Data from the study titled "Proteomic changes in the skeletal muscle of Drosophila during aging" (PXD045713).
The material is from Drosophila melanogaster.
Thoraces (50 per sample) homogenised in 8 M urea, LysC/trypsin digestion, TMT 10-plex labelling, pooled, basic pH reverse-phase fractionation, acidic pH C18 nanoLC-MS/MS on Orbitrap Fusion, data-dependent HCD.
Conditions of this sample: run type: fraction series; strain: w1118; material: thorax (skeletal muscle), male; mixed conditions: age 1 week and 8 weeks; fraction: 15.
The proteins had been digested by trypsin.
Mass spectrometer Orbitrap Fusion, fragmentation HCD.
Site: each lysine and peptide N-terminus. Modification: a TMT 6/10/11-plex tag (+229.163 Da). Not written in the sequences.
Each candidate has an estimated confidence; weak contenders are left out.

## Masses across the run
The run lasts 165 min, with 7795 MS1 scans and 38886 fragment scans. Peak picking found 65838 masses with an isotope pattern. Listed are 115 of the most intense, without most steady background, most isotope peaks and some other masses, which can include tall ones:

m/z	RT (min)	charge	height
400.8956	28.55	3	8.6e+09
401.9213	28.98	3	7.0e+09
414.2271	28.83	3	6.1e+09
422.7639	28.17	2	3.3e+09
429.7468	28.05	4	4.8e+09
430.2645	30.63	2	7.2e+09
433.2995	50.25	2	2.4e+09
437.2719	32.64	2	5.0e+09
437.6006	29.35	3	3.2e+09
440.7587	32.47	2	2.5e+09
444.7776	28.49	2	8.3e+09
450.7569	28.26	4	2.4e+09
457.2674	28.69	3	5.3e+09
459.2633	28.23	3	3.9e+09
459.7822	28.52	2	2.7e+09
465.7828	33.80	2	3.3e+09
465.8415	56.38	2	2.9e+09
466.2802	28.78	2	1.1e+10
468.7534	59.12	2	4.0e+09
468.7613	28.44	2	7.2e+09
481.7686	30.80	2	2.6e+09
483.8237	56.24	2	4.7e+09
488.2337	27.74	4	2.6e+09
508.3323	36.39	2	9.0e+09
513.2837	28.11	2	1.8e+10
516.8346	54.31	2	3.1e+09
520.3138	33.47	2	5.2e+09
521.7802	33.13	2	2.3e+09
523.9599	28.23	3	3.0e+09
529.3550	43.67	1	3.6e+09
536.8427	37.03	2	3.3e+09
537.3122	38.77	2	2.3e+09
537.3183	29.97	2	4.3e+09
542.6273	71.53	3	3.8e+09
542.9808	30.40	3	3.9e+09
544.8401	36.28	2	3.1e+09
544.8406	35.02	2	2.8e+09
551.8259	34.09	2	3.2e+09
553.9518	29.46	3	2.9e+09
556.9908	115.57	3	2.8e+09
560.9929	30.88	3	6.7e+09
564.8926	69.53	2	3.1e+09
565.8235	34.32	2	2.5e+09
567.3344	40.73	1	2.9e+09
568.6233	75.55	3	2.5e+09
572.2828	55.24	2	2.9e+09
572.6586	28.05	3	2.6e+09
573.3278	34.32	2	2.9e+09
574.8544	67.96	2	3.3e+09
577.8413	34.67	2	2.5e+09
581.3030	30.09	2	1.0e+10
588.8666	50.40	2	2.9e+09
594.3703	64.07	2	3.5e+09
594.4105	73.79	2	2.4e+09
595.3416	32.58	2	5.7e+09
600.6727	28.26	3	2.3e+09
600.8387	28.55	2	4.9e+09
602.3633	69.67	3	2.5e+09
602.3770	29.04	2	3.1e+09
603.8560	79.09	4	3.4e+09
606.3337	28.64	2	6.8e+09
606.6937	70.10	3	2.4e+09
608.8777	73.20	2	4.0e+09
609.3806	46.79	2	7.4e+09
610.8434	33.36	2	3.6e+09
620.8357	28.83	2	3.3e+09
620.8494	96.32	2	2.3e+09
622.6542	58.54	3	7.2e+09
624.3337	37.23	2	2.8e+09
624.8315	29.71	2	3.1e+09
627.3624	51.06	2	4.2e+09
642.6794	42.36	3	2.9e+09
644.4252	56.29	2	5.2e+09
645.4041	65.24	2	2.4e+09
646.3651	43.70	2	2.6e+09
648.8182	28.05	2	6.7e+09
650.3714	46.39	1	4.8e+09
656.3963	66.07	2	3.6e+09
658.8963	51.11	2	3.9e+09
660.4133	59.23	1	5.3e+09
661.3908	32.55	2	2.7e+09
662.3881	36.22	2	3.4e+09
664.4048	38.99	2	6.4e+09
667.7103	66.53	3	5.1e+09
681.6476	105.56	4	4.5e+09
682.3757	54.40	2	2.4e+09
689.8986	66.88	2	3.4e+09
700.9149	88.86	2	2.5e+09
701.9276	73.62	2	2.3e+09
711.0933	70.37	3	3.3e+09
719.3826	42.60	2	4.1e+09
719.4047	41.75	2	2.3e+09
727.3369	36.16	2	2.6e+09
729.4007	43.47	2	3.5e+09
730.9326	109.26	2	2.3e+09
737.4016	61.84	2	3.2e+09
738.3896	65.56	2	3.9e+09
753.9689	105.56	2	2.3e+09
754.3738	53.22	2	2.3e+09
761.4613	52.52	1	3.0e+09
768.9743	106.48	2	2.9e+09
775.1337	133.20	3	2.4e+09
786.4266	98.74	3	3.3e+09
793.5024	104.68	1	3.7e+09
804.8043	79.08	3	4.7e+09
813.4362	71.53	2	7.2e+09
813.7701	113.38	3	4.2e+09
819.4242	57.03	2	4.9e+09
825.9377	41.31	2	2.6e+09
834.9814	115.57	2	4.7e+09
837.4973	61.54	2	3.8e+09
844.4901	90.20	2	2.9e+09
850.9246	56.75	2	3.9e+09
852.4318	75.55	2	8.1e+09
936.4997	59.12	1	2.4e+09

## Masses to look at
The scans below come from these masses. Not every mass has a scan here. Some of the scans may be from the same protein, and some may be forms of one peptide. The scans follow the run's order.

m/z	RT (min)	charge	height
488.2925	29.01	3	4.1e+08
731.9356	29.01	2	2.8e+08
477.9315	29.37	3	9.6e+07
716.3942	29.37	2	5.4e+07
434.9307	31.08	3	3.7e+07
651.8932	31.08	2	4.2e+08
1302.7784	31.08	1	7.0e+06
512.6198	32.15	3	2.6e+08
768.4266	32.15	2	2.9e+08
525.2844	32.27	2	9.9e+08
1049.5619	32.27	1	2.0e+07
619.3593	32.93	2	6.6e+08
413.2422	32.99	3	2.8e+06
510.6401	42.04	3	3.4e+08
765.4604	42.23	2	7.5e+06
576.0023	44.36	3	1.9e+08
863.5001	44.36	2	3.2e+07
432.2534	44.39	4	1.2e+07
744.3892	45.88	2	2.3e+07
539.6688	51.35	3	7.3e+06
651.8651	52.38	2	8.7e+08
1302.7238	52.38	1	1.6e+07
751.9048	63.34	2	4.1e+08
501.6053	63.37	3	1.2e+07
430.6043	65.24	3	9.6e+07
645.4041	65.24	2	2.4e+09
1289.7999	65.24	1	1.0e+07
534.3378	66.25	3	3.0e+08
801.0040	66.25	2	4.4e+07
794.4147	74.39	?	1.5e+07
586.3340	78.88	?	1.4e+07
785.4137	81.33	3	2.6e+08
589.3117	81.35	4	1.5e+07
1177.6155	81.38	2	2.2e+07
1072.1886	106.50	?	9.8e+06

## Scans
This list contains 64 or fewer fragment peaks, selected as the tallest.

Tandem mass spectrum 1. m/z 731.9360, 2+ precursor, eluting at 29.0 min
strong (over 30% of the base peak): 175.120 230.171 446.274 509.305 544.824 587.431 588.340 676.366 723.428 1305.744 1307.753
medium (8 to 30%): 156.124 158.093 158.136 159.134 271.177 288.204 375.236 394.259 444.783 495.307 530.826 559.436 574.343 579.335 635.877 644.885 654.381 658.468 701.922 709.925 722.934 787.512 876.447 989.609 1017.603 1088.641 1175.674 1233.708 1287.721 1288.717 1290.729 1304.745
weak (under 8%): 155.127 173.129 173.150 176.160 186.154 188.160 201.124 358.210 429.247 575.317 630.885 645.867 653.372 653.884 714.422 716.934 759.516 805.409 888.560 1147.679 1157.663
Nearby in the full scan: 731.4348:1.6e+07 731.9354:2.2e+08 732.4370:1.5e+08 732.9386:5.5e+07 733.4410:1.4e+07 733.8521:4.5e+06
First choice: KAETEASLR
Confidence: confident, 99%
Fragment matches: 175.120 is y1, 288.204 is y2, 375.236 is y3, 446.274 is y4, 575.317 is y5, 676.366 is y6, 805.409 is y7, 876.447 is y8, 587.431 is b1, 658.468 is b2, 787.512 is b3, 888.560 is b4, 444.783 is b4(2+), 1017.603 is b5, 509.305 is b5(2+), 1088.641 is b6, 544.824 is b6(2+), 1175.674 is b7, 588.340 is b7(2+), 644.885 is b8(2+), 158.093 is y1-NH3, 271.177 is y2-NH3, 358.210 is y3-NH3, 429.247 is y4-NH3, 1157.663 is b7-H2O, 579.335 is b7-H2O(2+), 635.877 is b8-H2O(2+), 559.436 is a1, 759.516 is a3, 989.609 is a5, 1147.679 is a7, 722.934 is precursor-H2O(2+), 723.428 is precursor-NH3(2+), 173.129 is int(SL-CO), 201.124 is int(SL), 230.171 is cleaved tag

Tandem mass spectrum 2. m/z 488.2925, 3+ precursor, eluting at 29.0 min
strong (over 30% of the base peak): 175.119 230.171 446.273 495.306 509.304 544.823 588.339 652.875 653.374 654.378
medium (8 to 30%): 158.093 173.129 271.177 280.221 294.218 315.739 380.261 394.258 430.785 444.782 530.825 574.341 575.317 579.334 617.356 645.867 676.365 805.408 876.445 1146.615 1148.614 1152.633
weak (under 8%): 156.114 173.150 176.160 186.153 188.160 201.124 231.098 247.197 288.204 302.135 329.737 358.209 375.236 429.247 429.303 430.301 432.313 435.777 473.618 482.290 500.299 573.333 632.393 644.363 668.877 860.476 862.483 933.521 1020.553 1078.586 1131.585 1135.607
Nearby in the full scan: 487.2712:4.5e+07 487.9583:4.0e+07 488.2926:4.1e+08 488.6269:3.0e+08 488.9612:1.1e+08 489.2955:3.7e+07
The same neutral mass as scan 1, at another charge and at about the same time. The peaks in common include that scan's y1, y2, y3, y4, y5, y6, y7 and y8.
First choice: KAETEASLR
Confidence: confident, 99%
Fragment matches: 175.119 is y1, 288.204 is y2, 375.236 is y3, 446.273 is y4, 575.317 is y5, 676.365 is y6, 805.408 is y7, 876.445 is y8, 294.218 is b1(2+), 329.737 is b2(2+), 394.258 is b3(2+), 444.782 is b4(2+), 509.304 is b5(2+), 544.823 is b6(2+), 588.339 is b7(2+), 158.093 is y1-NH3, 271.177 is y2-NH3, 358.209 is y3-NH3, 429.247 is y4-NH3, 435.777 is b4-H2O(2+), 500.299 is b5-H2O(2+), 579.334 is b7-H2O(2+), 482.290 is precursor-H2O(3+), 173.129 is int(SL-CO), 201.124 is int(SL), 231.098 is int(ET), 302.135 is int(AET), 230.171 is cleaved tag

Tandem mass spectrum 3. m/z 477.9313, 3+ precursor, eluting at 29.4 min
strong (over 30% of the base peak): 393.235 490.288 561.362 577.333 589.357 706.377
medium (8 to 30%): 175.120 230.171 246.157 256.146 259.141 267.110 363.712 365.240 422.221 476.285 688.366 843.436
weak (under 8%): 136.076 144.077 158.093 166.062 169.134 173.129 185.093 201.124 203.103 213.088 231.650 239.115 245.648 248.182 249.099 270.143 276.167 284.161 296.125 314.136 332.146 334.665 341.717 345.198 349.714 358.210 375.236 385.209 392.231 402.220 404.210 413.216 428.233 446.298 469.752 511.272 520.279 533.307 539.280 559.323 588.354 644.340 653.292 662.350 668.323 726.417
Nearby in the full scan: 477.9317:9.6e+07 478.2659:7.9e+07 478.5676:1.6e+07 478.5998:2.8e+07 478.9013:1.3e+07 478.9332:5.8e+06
First choice: YPVHETTVTR
Confidence: confident, 99%
Fragment matches: 175.120 is y1, 276.167 is y2, 375.236 is y3, 476.285 is y4, 577.333 is y5, 706.377 is y6, 843.436 is y7, 422.221 is y7(2+), 520.279 is y9(2+), 393.235 is b1, 490.288 is b2, 589.357 is b3, 726.417 is b4, 363.712 is b4(2+), 428.233 is b5(2+), 158.093 is y1-NH3, 259.141 is y2-NH3, 358.210 is y3-NH3, 559.323 is y5-H2O, 688.366 is y6-H2O, 413.216 is y7-H2O(2+), 511.272 is y9-H2O(2+), 469.752 is b6-H2O(2+), 365.240 is a1, 561.362 is a3, 173.129 is int(TV-CO), 185.093 is int(TT-H2O), 201.124 is int(TV), 203.103 is int(TT), 239.115 is int(HE-CO), 249.099 is int(HE-H2O), 267.110 is int(HE), 314.136 is int(ETT-H2O), 332.146 is int(ETT), 136.076 is imm Y, 230.171 is cleaved tag

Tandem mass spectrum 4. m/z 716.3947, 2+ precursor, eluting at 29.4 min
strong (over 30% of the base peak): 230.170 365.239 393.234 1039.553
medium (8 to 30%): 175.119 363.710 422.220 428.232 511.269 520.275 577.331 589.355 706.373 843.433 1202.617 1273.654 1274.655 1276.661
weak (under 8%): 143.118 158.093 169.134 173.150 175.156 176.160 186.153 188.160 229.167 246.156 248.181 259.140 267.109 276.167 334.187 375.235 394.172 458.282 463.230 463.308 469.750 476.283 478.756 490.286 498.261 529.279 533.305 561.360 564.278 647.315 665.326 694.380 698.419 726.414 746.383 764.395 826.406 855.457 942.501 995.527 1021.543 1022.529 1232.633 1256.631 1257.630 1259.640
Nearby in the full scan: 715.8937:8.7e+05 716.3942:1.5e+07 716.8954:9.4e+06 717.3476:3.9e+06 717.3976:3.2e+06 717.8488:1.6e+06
The same neutral mass as scan 3, at another charge and at about the same time. The peaks in common include that scan's y2, y3, y4, y5, y6, y7, y7(2+) and y9(2+).
First choice: YPVHETTVTR
Confidence: confident, 99%
Fragment matches: 175.119 is y1, 276.167 is y2, 375.235 is y3, 476.283 is y4, 577.331 is y5, 706.373 is y6, 843.433 is y7, 422.220 is y7(2+), 942.501 is y8, 1039.553 is y9, 520.275 is y9(2+), 393.234 is b1, 490.286 is b2, 589.355 is b3, 726.414 is b4, 855.457 is b5, 428.232 is b5(2+), 478.756 is b6(2+), 529.279 is b7(2+), 158.093 is y1-NH3, 259.140 is y2-NH3, 826.406 is y7-NH3, 1021.543 is y9-H2O, 1022.529 is y9-NH3, 469.750 is b6-H2O(2+), 365.239 is a1, 561.360 is a3, 698.419 is a4, 267.109 is int(HE), 334.187 is int(PVH), 463.230 is int(PVHE), 564.278 is int(PVHET), 665.326 is int(PVHETT), 230.170 is cleaved tag

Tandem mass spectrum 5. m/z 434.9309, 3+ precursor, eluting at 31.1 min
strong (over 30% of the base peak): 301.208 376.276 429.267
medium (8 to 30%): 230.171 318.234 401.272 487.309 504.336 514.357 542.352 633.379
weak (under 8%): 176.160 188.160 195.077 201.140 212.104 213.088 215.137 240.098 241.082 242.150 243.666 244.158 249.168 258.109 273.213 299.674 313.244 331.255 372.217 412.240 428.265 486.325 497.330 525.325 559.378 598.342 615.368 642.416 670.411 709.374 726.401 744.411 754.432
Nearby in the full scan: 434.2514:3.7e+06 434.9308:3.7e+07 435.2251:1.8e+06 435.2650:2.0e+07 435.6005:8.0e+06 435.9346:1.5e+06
First choice: AQLQEQK
Confidence: confident, 99%
Fragment matches: 376.276 is y1, 504.336 is y2, 633.379 is y3, 301.208 is b1, 429.267 is b2, 542.352 is b3, 670.411 is b4, 486.325 is y2-H2O, 487.309 is y2-NH3, 244.158 is y2-NH3(2+), 615.368 is y3-H2O, 744.411 is y4-NH3, 372.217 is y4-H2O(2+), 412.240 is b2-NH3, 525.325 is b3-NH3, 273.213 is a1, 401.272 is a2, 514.357 is a3, 642.416 is a4, 240.098 is int(QE-H2O), 242.150 is int(QL), 258.109 is int(QE), 230.171 is cleaved tag

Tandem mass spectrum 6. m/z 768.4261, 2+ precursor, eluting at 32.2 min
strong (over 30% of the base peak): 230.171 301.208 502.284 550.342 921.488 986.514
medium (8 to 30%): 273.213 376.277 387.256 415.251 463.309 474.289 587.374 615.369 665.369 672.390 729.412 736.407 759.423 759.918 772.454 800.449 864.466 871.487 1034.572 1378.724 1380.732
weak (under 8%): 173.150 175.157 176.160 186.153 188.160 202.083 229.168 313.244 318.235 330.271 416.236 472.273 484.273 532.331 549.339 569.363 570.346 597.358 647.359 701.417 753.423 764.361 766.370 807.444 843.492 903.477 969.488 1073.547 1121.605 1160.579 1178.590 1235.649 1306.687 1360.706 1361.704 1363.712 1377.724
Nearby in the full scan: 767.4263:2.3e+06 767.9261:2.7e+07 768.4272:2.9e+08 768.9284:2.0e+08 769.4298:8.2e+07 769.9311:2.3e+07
First choice: ANSLGGAADSSK
Confidence: confident, 99%
Fragment matches: 376.277 is y1, 463.309 is y2, 550.342 is y3, 665.369 is y4, 736.407 is y5, 807.444 is y6, 864.466 is y7, 921.488 is y8, 1034.572 is y9, 1121.605 is y10, 1235.649 is y11, 301.208 is b1, 415.251 is b2, 502.284 is b3, 615.369 is b4, 672.390 is b5, 729.412 is b6, 800.449 is b7, 871.487 is b8, 986.514 is b9, 1073.547 is b10, 1160.579 is b11, 532.331 is y3-H2O, 647.359 is y4-H2O, 903.477 is y8-H2O, 484.273 is b3-H2O, 597.358 is b4-H2O, 969.488 is b9-NH3, 273.213 is a1, 387.256 is a2, 474.289 is a3, 587.374 is a4, 701.417 is a6, 772.454 is a7, 843.492 is a8, 759.423 is precursor-H2O(2+), 759.918 is precursor-NH3(2+), 202.083 is int(NS), 230.171 is cleaved tag

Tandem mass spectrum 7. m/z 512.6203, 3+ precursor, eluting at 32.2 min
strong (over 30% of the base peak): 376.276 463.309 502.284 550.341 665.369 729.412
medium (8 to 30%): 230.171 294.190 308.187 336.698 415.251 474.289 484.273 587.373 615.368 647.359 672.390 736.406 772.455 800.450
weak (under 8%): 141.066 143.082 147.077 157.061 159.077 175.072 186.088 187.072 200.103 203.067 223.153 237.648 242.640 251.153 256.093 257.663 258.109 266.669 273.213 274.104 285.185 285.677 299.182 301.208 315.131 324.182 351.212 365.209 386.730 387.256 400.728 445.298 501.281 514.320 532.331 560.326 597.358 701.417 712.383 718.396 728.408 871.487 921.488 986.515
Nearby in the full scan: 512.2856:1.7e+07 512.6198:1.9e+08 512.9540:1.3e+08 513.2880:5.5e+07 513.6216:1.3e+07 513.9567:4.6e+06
The same neutral mass as scan 6, at another charge and at about the same time. Recurring here: scan 6's b8, b9, y1, y2, y3, y4, y5 and y8.
First choice: ANSLGGAADSSK
Confidence: confident, 99%
Fragment matches: 376.276 is y1, 463.309 is y2, 550.341 is y3, 665.369 is y4, 736.406 is y5, 921.488 is y8, 301.208 is b1, 415.251 is b2, 502.284 is b3, 615.368 is b4, 672.390 is b5, 729.412 is b6, 800.450 is b7, 871.487 is b8, 986.515 is b9, 445.298 is y2-H2O, 223.153 is y2-H2O(2+), 532.331 is y3-H2O, 266.669 is y3-H2O(2+), 647.359 is y4-H2O, 324.182 is y4-H2O(2+), 718.396 is y5-H2O, 484.273 is b3-H2O, 597.358 is b4-H2O, 712.383 is b6-NH3, 273.213 is a1, 387.256 is a2, 474.289 is a3, 587.373 is a4, 701.417 is a6, 772.455 is a7, 143.082 is int(AA), 147.077 is int(SS-CO), 157.061 is int(SS-H2O), 159.077 is int(AD-CO), 175.072 is int(SS), 186.088 is int(GGA), 187.072 is int(AD), 200.103 is int(GAA), 203.067 is int(DS), 256.093 is int(ADS-H2O), 258.109 is int(AAD), 274.104 is int(ADS), 315.131 is int(GAAD), 230.171 is cleaved tag

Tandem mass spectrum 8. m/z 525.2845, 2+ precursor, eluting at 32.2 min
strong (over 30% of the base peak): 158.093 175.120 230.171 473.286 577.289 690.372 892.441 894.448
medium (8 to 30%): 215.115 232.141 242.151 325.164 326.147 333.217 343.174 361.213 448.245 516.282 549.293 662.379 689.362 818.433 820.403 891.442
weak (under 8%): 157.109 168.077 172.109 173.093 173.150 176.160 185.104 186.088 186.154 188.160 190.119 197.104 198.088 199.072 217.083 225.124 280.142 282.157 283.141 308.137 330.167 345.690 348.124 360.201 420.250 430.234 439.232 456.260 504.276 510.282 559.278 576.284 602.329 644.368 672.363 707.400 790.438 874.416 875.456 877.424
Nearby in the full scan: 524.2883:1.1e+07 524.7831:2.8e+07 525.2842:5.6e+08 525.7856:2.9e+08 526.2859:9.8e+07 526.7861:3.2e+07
First choice: MSELQGR
Confidence: confident, 99%
Fragment matches: 175.120 is y1, 232.141 is y2, 360.201 is y3, 473.286 is y4, 602.329 is y5, 689.362 is y6, 361.213 is b1, 448.245 is b2, 577.289 is b3, 690.372 is b4, 818.433 is b5, 875.456 is b6, 157.109 is y1-H2O, 158.093 is y1-NH3, 215.115 is y2-NH3, 343.174 is y3-NH3, 456.260 is y4-NH3, 430.234 is b2-H2O, 559.278 is b3-H2O, 672.363 is b4-H2O, 333.217 is a1, 420.250 is a2, 549.293 is a3, 662.379 is a4, 790.438 is a5, 516.282 is precursor-H2O(2+), 186.088 is int(QG), 199.072 is int(SE-H2O), 217.083 is int(SE), 242.151 is int(LQ), 330.167 is int(SEL), 230.171 is cleaved tag

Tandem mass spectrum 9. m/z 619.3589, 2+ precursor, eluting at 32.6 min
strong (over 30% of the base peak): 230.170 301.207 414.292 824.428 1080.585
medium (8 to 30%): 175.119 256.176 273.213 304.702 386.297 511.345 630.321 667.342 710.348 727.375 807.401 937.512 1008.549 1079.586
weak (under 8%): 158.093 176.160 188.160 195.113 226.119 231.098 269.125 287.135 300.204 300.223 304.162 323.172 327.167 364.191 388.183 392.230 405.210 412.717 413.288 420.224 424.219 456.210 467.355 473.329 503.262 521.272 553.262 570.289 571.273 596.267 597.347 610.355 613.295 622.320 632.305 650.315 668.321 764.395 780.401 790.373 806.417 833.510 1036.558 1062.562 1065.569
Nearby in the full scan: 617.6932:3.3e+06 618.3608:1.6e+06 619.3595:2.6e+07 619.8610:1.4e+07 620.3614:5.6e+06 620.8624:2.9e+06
First choice: ALPPPQTER
Confidence: confident, 99%
Fragment matches: 175.119 is y1, 304.162 is y2, 405.210 is y3, 630.321 is y5, 727.375 is y6, 364.191 is y6(2+), 824.428 is y7, 412.717 is y7(2+), 937.512 is y8, 301.207 is b1, 414.292 is b2, 511.345 is b3, 833.510 is b6, 158.093 is y1-NH3, 287.135 is y2-NH3, 388.183 is y3-NH3, 613.295 is y5-NH3, 710.348 is y6-NH3, 806.417 is y7-H2O, 807.401 is y7-NH3, 273.213 is a1, 386.297 is a2, 610.355 is precursor-H2O(2+), 195.113 is int(PP), 226.119 is int(PQ), 231.098 is int(TE), 323.172 is int(PPQ), 327.167 is int(PQT), 420.224 is int(PPPQ), 424.219 is int(PPQT), 456.210 is int(PQTE), 521.272 is int(PPPQT), 553.262 is int(PPQTE), 650.315 is int(PPPQTE), 230.170 is cleaved tag

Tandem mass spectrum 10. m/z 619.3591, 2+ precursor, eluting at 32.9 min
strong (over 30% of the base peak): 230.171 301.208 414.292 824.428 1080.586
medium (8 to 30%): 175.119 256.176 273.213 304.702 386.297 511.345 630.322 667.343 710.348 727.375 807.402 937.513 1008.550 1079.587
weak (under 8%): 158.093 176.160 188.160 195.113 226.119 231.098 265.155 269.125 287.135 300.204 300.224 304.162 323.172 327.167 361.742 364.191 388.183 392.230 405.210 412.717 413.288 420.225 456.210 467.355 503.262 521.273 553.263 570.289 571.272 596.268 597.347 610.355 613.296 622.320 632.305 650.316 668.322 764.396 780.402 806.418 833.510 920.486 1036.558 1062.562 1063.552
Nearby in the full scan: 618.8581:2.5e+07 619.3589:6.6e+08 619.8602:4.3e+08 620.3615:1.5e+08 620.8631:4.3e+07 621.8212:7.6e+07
The same precursor as scan 9 and at about the same time. The peaks in common include scan 9's y2, y3, y5, y6, y6(2+), y7, y7(2+) and y8.
First choice: ALPPPQTER
Confidence: confident, 99%
Fragment matches: 175.119 is y1, 304.162 is y2, 405.210 is y3, 630.322 is y5, 727.375 is y6, 364.191 is y6(2+), 824.428 is y7, 412.717 is y7(2+), 937.513 is y8, 301.208 is b1, 414.292 is b2, 511.345 is b3, 833.510 is b6, 158.093 is y1-NH3, 287.135 is y2-NH3, 388.183 is y3-NH3, 613.296 is y5-NH3, 710.348 is y6-NH3, 806.418 is y7-H2O, 807.402 is y7-NH3, 920.486 is y8-NH3, 273.213 is a1, 386.297 is a2, 610.355 is precursor-H2O(2+), 195.113 is int(PP), 226.119 is int(PQ), 231.098 is int(TE), 323.172 is int(PPQ), 327.167 is int(PQT), 420.225 is int(PPPQ), 456.210 is int(PQTE), 521.273 is int(PPPQT), 553.263 is int(PPQTE), 650.316 is int(PPPQTE), 230.171 is cleaved tag

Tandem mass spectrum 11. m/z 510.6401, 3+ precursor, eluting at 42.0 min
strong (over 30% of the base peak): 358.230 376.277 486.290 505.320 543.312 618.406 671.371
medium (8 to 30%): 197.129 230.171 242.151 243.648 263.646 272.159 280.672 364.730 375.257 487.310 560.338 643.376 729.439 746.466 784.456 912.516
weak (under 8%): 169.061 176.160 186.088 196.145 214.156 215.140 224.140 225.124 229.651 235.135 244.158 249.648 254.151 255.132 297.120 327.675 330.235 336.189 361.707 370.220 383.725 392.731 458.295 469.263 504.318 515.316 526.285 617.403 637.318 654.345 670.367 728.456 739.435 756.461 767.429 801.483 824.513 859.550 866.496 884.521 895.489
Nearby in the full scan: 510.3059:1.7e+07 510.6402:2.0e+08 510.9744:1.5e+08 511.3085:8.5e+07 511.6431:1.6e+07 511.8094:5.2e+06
First choice: QQGQLQIEK
Confidence: confident, 99%
Fragment matches: 376.277 is y1, 505.320 is y2, 618.406 is y3, 746.466 is y4, 859.550 is y5, 358.230 is b1, 486.290 is b2, 543.312 is b3, 671.371 is b4, 784.456 is b5, 912.516 is b6, 487.310 is y2-H2O, 244.158 is y2-H2O(2+), 728.456 is y4-H2O, 729.439 is y4-NH3, 364.730 is y4-H2O(2+), 469.263 is b2-NH3, 526.285 is b3-NH3, 654.345 is b4-NH3, 767.429 is b5-NH3, 895.489 is b6-NH3, 330.235 is a1, 458.295 is a2, 515.316 is a3, 643.376 is a4, 756.461 is a5, 884.521 is a6, 186.088 is int(QG), 214.156 is int(QL-CO), 242.151 is int(QL), 230.171 is cleaved tag

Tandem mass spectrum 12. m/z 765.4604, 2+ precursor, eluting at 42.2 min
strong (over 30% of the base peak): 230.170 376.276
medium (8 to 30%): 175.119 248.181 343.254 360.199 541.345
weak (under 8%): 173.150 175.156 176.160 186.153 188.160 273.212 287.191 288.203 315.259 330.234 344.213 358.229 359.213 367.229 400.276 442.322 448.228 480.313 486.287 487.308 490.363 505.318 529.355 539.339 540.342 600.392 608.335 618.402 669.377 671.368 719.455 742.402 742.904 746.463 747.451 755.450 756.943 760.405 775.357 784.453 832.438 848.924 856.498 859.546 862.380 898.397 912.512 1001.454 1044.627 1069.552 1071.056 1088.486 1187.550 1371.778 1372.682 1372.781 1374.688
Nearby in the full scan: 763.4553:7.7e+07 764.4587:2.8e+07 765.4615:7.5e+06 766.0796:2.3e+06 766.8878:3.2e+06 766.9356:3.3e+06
Same neutral mass as scan 11, in a different charge state and at about the same time. Shared peaks include scan 11's b4, b5, b6, y1, y2, y3, y4 and y5.
First choice: QQGQLQIEK
Confidence: confident, 99%
Fragment matches: 376.276 is y1, 505.318 is y2, 618.402 is y3, 746.463 is y4, 859.546 is y5, 1044.627 is y7, 358.229 is b1, 486.287 is b2, 671.368 is b4, 784.453 is b5, 912.512 is b6, 487.308 is y2-H2O, 600.392 is y3-H2O, 330.234 is a1, 756.943 is precursor-NH3(2+), 230.170 is cleaved tag

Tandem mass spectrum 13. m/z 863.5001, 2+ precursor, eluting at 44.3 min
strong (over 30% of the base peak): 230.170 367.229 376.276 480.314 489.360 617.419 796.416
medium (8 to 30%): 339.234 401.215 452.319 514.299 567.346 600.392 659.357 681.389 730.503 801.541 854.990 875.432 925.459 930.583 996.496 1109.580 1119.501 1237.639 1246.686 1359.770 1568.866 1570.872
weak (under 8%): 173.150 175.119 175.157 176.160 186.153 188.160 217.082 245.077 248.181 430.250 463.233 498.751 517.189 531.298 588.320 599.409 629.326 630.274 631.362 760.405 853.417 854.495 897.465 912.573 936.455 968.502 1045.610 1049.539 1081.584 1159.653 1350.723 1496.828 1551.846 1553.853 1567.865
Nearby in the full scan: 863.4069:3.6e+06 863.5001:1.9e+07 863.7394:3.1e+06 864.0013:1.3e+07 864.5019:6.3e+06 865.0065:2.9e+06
First choice: HISNDEAIQLK
Confidence: confident, 99%
Fragment matches: 376.276 is y1, 489.360 is y2, 617.419 is y3, 730.503 is y4, 801.541 is y5, 930.583 is y6, 1045.610 is y7, 1159.653 is y8, 1246.686 is y9, 1359.770 is y10, 367.229 is b1, 480.314 is b2, 567.346 is b3, 681.389 is b4, 796.416 is b5, 925.459 is b6, 463.233 is b6(2+), 996.496 is b7, 498.751 is b7(2+), 1109.580 is b8, 1237.639 is b9, 1350.723 is b10, 599.409 is y3-H2O, 600.392 is y3-NH3, 912.573 is y6-H2O, 514.299 is y7-H2O(2+), 339.234 is a1, 452.319 is a2, 897.465 is a6, 968.502 is a7, 1081.584 is a8, 854.495 is precursor-H2O(2+), 854.990 is precursor-NH3(2+), 217.082 is int(DE-CO), 245.077 is int(DE), 230.170 is cleaved tag

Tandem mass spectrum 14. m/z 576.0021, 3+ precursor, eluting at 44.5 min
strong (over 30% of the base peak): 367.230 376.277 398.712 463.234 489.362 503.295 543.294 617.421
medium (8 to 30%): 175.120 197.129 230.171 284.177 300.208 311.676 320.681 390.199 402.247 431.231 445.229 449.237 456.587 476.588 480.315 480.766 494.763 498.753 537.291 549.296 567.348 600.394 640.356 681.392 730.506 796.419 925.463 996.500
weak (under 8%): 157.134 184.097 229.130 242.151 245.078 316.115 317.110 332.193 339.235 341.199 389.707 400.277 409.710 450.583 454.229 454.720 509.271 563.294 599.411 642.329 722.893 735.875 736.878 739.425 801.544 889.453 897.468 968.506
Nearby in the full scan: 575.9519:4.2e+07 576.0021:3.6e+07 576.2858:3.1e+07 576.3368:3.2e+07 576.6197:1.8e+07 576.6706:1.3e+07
Same neutral mass as scan 13, in a different charge state and at about the same time. The peaks in common include that scan's b6(2+), b7, b7(2+), y1, y2, y3, y4 and y5.
First choice: HISNDEAIQLK
Confidence: confident, 99%
Fragment matches: 376.277 is y1, 489.362 is y2, 617.421 is y3, 730.506 is y4, 801.544 is y5, 367.230 is b1, 480.315 is b2, 567.348 is b3, 284.177 is b3(2+), 681.392 is b4, 341.199 is b4(2+), 796.419 is b5, 398.712 is b5(2+), 925.463 is b6, 463.234 is b6(2+), 996.500 is b7, 498.753 is b7(2+), 599.411 is y3-H2O, 600.394 is y3-NH3, 332.193 is b4-H2O(2+), 389.707 is b5-H2O(2+), 390.199 is b5-NH3(2+), 454.229 is b6-H2O(2+), 454.720 is b6-NH3(2+), 339.235 is a1, 897.468 is a6, 968.506 is a7, 242.151 is int(IQ), 245.078 is int(DE), 316.115 is int(DEA), 317.110 is int(SND), 230.171 is cleaved tag

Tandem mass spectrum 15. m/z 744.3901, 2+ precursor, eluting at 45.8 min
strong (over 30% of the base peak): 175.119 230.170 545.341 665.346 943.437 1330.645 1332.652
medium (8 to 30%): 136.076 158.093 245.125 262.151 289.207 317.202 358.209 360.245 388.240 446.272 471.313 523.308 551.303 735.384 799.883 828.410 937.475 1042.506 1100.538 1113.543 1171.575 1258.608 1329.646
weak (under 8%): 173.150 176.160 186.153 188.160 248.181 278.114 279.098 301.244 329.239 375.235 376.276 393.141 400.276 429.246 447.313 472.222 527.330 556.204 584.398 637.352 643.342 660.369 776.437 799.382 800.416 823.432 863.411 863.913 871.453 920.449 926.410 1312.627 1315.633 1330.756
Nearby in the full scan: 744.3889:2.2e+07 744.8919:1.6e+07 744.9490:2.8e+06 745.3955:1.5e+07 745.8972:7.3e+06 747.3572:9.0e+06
First choice: SAYNYDVALSR
Confidence: confident, 99%
Fragment matches: 175.119 is y1, 262.151 is y2, 375.235 is y3, 446.272 is y4, 545.341 is y5, 660.369 is y6, 823.432 is y7, 937.475 is y8, 1100.538 is y9, 1171.575 is y10, 317.202 is b1, 388.240 is b2, 551.303 is b3, 665.346 is b4, 828.410 is b5, 943.437 is b6, 1042.506 is b7, 1113.543 is b8, 158.093 is y1-NH3, 245.125 is y2-NH3, 358.209 is y3-NH3, 429.246 is y4-NH3, 527.330 is y5-H2O, 643.342 is y6-NH3, 920.449 is y8-NH3, 926.410 is b6-NH3, 289.207 is a1, 360.245 is a2, 523.308 is a3, 637.352 is a4, 800.416 is a5, 735.384 is precursor-H2O(2+), 278.114 is int(YN), 279.098 is int(YD), 393.141 is int(NYD), 556.204 is int(YNYD), 136.076 is imm Y, 230.170 is cleaved tag

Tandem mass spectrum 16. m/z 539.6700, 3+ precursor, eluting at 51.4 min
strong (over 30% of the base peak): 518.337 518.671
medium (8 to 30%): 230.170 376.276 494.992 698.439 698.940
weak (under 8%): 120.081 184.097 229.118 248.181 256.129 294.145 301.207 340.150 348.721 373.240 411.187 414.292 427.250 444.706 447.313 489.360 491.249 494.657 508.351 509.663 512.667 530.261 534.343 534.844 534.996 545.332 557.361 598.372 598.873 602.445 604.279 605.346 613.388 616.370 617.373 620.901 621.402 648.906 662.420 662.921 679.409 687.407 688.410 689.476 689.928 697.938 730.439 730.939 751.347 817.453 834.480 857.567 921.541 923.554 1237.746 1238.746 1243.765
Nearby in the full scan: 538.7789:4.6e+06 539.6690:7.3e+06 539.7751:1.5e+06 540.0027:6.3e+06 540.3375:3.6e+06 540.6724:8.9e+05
First choice: M[Oxidation]NLRPASLIK
Confidence: fairly confident, 90%
Fragment matches: 376.276 is y1, 489.360 is y2, 602.445 is y3, 689.476 is y4, 857.567 is y6, 620.901 is y9(2+), 491.249 is b2, 427.250 is b2-CH4SO, 518.337 is precursor-CH4SO(3+), 230.170 is cleaved tag

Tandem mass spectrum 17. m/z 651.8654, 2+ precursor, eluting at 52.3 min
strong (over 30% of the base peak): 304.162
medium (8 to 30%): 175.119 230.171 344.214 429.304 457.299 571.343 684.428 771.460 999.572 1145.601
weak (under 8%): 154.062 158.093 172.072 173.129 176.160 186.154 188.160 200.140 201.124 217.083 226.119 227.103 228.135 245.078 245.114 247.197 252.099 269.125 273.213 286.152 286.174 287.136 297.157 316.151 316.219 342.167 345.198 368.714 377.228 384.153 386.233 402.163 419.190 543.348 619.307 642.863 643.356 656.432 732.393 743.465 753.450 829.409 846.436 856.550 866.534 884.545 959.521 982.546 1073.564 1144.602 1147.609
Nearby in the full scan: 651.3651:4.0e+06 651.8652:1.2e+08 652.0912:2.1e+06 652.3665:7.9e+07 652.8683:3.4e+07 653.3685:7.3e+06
First choice: NINISIDER
Confidence: confident, 99%
Fragment matches: 175.119 is y1, 304.162 is y2, 419.190 is y3, 619.307 is y5, 732.393 is y6, 846.436 is y7, 959.521 is y8, 344.214 is b1, 457.299 is b2, 571.343 is b3, 684.428 is b4, 771.460 is b5, 884.545 is b6, 999.572 is b7, 158.093 is y1-NH3, 286.152 is y2-H2O, 287.136 is y2-NH3, 402.163 is y3-NH3, 829.409 is y7-NH3, 753.450 is b5-H2O, 866.534 is b6-H2O, 982.546 is b7-NH3, 316.219 is a1, 429.304 is a2, 543.348 is a3, 656.432 is a4, 743.465 is a5, 856.550 is a6, 642.863 is precursor-H2O(2+), 643.356 is precursor-NH3(2+), 173.129 is int(IS-CO), 200.140 is int(IN-CO), 201.124 is int(IS), 217.083 is int(DE-CO), 228.135 is int(IN), 245.078 is int(DE), 316.151 is int(SID), 230.171 is cleaved tag

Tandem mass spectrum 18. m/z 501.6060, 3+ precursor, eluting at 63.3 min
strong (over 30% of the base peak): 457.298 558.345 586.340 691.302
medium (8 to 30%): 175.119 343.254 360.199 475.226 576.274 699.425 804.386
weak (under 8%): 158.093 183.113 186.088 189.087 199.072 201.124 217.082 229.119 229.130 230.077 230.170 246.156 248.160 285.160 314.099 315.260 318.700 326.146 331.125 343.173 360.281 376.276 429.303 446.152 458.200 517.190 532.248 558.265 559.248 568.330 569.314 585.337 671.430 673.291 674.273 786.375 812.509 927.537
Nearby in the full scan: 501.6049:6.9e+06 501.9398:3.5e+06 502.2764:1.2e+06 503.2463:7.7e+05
First choice: INEILDTDNAR
Confidence: confident, 99%
Fragment matches: 175.119 is y1, 246.156 is y2, 360.199 is y3, 475.226 is y4, 576.274 is y5, 691.302 is y6, 804.386 is y7, 343.254 is b1, 457.298 is b2, 586.340 is b3, 699.425 is b4, 812.509 is b5, 927.537 is b6, 158.093 is y1-NH3, 229.130 is y2-NH3, 343.173 is y3-NH3, 458.200 is y4-NH3, 558.265 is y5-H2O, 559.248 is y5-NH3, 673.291 is y6-H2O, 674.273 is y6-NH3, 786.375 is y7-H2O, 568.330 is b3-H2O, 569.314 is b3-NH3, 315.260 is a1, 429.303 is a2, 558.345 is a3, 671.430 is a4, 186.088 is int(NA), 189.087 is int(DT-CO), 199.072 is int(DT-H2O), 201.124 is int(LD-CO), 217.082 is int(DT), 229.119 is int(LD), 230.077 is int(DN), 331.125 is int(TDN), 446.152 is int(DTDN), 230.170 is cleaved tag

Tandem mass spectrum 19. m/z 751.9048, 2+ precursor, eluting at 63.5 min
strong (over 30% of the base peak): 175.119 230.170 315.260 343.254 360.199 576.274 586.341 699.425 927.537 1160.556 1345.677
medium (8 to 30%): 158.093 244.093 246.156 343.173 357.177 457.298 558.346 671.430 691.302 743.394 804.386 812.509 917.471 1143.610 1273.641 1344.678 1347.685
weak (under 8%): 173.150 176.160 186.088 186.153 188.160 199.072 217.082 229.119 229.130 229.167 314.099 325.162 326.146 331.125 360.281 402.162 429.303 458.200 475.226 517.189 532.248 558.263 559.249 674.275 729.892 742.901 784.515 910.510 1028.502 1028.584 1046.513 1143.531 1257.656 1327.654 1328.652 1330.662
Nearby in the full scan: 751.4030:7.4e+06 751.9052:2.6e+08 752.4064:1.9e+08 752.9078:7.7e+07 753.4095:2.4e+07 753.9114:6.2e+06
Same neutral mass as scan 18, at another charge and at about the same time. Shared peaks include that scan's b6, y1, y2, y3, y4, y5, y6 and y7.
First choice: INEILDTDNAR
Confidence: confident, 99%
Fragment matches: 175.119 is y1, 246.156 is y2, 360.199 is y3, 475.226 is y4, 576.274 is y5, 691.302 is y6, 804.386 is y7, 917.471 is y8, 1046.513 is y9, 1160.556 is y10, 343.254 is b1, 457.298 is b2, 586.341 is b3, 699.425 is b4, 812.509 is b5, 927.537 is b6, 1028.584 is b7, 1143.610 is b8, 1257.656 is b9, 158.093 is y1-NH3, 229.130 is y2-NH3, 343.173 is y3-NH3, 458.200 is y4-NH3, 558.263 is y5-H2O, 559.249 is y5-NH3, 674.275 is y6-NH3, 1028.502 is y9-H2O, 1143.531 is y10-NH3, 910.510 is b6-NH3, 315.260 is a1, 429.303 is a2, 558.346 is a3, 671.430 is a4, 784.515 is a5, 742.901 is precursor-H2O(2+), 743.394 is precursor-NH3(2+), 186.088 is int(NA), 199.072 is int(DT-H2O), 217.082 is int(DT), 229.119 is int(LD), 244.093 is int(NE), 331.125 is int(TDN), 357.177 is int(NEI), 402.162 is int(TDNA), 230.170 is cleaved tag

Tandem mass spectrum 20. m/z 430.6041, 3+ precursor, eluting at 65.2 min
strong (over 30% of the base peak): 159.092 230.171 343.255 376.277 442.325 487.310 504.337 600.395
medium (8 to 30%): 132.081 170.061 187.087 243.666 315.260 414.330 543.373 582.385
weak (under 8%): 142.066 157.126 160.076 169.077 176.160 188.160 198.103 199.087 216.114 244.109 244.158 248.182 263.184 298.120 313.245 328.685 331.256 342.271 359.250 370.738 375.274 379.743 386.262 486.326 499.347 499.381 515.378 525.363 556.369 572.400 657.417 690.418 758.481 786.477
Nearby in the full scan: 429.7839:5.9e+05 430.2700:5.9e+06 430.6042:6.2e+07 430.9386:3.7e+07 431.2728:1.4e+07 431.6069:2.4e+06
First choice: LVTGWQK
Confidence: fairly confident, 90%
Fragment matches: 376.277 is y1, 504.337 is y2, 690.418 is y3, 343.255 is b1, 442.325 is b2, 543.373 is b3, 600.395 is b4, 786.477 is b5, 359.250 is y1-NH3, 486.326 is y2-H2O, 487.310 is y2-NH3, 244.158 is y2-NH3(2+), 525.363 is b3-H2O, 582.385 is b4-H2O, 315.260 is a1, 414.330 is a2, 515.378 is a3, 572.400 is a4, 758.481 is a5, 216.114 is int(GW-CO), 244.109 is int(GW), 159.092 is imm W, 230.171 is cleaved tag

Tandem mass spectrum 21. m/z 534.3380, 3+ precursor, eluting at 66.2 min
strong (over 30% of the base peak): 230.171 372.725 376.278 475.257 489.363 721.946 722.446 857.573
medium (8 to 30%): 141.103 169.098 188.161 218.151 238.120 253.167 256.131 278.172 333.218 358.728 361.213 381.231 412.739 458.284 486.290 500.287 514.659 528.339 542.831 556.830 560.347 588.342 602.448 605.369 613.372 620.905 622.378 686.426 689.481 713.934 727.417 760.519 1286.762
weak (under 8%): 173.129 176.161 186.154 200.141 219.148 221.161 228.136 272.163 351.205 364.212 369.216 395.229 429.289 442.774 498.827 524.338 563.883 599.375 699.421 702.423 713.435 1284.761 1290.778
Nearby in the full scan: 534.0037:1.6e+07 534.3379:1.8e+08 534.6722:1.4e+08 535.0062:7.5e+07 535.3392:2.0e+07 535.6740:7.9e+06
Compared with scan 16, this peptide measures about 16.00 Da lighter. The peaks in common include scan 16's y1, y2, y3, y4, y6 and y9(2+). Shifted by that mass: that scan's b2 to 475.257.
First choice: MNLRPASLIK
Confidence: confident, 99%
Fragment matches: 376.278 is y1, 489.363 is y2, 602.448 is y3, 689.481 is y4, 760.519 is y5, 857.573 is y6, 429.289 is y6(2+), 563.883 is y8(2+), 620.905 is y9(2+), 361.213 is b1, 475.257 is b2, 588.342 is b3, 372.725 is b4(2+), 500.287 is b7(2+), 556.830 is b8(2+), 613.372 is b9(2+), 498.827 is y7-NH3(2+), 727.417 is b4-NH3, 364.212 is b4-NH3(2+), 412.739 is b5-NH3(2+), 333.218 is a1, 560.347 is a3, 528.339 is precursor-H2O(3+), 141.103 is int(PA-CO), 169.098 is int(PA), 200.141 is int(NL-CO), 228.136 is int(NL), 238.120 is int(PAS-H2O), 256.131 is int(PAS), 272.163 is int(ASL), 369.216 is int(PASL), 230.171 is cleaved tag

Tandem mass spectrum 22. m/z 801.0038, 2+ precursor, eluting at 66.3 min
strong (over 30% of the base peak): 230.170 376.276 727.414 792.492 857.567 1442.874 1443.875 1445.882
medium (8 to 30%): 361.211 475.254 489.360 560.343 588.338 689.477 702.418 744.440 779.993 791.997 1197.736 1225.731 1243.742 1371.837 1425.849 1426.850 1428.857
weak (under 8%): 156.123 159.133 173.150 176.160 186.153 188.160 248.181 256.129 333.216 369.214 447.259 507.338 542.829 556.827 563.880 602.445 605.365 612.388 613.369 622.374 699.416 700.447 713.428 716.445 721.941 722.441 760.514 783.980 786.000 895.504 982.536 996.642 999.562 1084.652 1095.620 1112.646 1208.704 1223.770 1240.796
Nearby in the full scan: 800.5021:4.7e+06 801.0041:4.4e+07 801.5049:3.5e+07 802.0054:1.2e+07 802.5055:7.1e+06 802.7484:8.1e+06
The same neutral mass as scan 21, in a different charge state and at about the same time. The peaks in common include that scan's b9(2+), y1, y2, y3, y4, y5, y6 and y8(2+).
First choice: MNLRPASLIK
Confidence: confident, 99%
Fragment matches: 376.276 is y1, 489.360 is y2, 602.445 is y3, 689.477 is y4, 760.514 is y5, 857.567 is y6, 507.338 is y7(2+), 563.880 is y8(2+), 1240.796 is y9, 361.211 is b1, 475.254 is b2, 588.338 is b3, 744.440 is b4, 999.562 is b7, 1112.646 is b8, 556.827 is b8(2+), 1225.731 is b9, 613.369 is b9(2+), 996.642 is y7-NH3, 1223.770 is y9-NH3, 612.388 is y9-NH3(2+), 727.414 is b4-NH3, 895.504 is b6-NH3, 982.536 is b7-NH3, 1095.620 is b8-NH3, 1208.704 is b9-NH3, 333.216 is a1, 447.259 is a2, 560.343 is a3, 716.445 is a4, 1084.652 is a8, 1197.736 is a9, 791.997 is precursor-H2O(2+), 792.492 is precursor-NH3(2+), 256.129 is int(PAS), 369.214 is int(PASL), 230.170 is cleaved tag

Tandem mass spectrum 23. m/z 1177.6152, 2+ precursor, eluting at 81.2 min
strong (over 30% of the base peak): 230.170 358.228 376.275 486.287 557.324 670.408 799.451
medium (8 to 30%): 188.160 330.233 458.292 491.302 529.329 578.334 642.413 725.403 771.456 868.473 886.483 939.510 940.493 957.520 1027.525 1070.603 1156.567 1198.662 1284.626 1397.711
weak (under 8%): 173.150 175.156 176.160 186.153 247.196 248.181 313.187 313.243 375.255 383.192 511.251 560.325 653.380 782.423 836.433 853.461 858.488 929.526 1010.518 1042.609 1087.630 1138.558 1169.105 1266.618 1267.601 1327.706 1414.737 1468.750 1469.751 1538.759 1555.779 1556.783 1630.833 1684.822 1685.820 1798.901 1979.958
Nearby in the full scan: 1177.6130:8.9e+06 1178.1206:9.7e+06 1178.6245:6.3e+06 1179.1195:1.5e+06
First choice: QQALESALQESSQFSDK
Confidence: confident, 99%
Fragment matches: 376.275 is y1, 491.302 is y2, 578.334 is y3, 725.403 is y4, 853.461 is y5, 940.493 is y6, 1027.525 is y7, 1156.567 is y8, 1284.626 is y9, 1397.711 is y10, 1468.750 is y11, 1555.779 is y12, 1684.822 is y13, 358.228 is b1, 486.287 is b2, 557.324 is b3, 670.408 is b4, 799.451 is b5, 886.483 is b6, 957.520 is b7, 1070.603 is b8, 1198.662 is b9, 1327.706 is b10, 1414.737 is b11, 560.325 is y3-H2O, 836.433 is y5-NH3, 1138.558 is y8-H2O, 1266.618 is y9-H2O, 1267.601 is y9-NH3, 1538.759 is y12-NH3, 1979.958 is y16-NH3, 653.380 is b4-NH3, 782.423 is b5-NH3, 868.473 is b6-H2O, 939.510 is b7-H2O, 330.233 is a1, 458.292 is a2, 529.329 is a3, 642.413 is a4, 771.456 is a5, 858.488 is a6, 929.526 is a7, 1042.609 is a8, 1169.105 is precursor-NH3(2+), 313.187 is int(QAL), 230.170 is cleaved tag, 1469.751 is y11+i, 1556.783 is y12+i, 1685.820 is y13+i

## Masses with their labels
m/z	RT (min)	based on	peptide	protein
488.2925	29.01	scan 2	KAETEASLR	shot
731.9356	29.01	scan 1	KAETEASLR	shot
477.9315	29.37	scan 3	YPVHETTVTR	shot
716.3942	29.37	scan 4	YPVHETTVTR	shot
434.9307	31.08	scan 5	AQLQEQK	shot
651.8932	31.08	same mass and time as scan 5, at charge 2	AQLQEQK	shot
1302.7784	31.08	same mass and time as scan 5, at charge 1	AQLQEQK	shot
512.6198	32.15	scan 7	ANSLGGAADSSK	shot
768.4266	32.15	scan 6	ANSLGGAADSSK	shot
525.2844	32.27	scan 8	MSELQGR	shot
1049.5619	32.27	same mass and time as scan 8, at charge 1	MSELQGR	shot
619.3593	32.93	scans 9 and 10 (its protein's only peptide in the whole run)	ALPPPQTER	l(2)efl (rests on one peptide)
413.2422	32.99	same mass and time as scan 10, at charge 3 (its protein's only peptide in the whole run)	ALPPPQTER	l(2)efl (rests on one peptide)
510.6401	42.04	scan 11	QQGQLQIEK	shot
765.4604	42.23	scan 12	QQGQLQIEK	shot
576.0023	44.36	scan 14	HISNDEAIQLK	shot
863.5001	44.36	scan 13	HISNDEAIQLK	shot
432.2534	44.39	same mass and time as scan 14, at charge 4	HISNDEAIQLK	shot
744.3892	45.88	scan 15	SAYNYDVALSR	shot
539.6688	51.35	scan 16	M[Oxidation]NLRPASLIK	shot
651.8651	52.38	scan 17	NINISIDER	shot
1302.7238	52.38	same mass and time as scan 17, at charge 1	NINISIDER	shot
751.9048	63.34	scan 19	INEILDTDNAR	shot
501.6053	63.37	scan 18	INEILDTDNAR	shot
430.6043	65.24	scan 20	LVTGWQK	-
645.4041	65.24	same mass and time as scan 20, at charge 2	LVTGWQK	-
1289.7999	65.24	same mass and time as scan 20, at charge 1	LVTGWQK	-
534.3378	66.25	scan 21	MNLRPASLIK	shot
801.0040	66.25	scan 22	MNLRPASLIK	shot
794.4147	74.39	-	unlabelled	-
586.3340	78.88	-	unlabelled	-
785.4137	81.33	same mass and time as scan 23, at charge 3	QQALESALQESSQFSDK	shot
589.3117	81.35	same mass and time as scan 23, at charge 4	QQALESALQESSQFSDK	shot
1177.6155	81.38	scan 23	QQALESALQESSQFSDK	shot
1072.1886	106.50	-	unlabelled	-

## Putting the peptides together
- Scans 1, 2, 3, 4, 5, 6, 7, 8, 11, 12, 13, 14, 15, 16, 17, 18, 19, 21, 22 and 23: 12 peptides of Short stop, isoform H (shot, A1Z9J3). These scans cover residues 568-577, 886-894, 4590-4600, 5328-5337, 5503-5511, 5894-5905, 6000-6008, 6313-6319, 6590-6596, 6840-6850, 7167-7177 and 7189-7205 of its 8805 residues.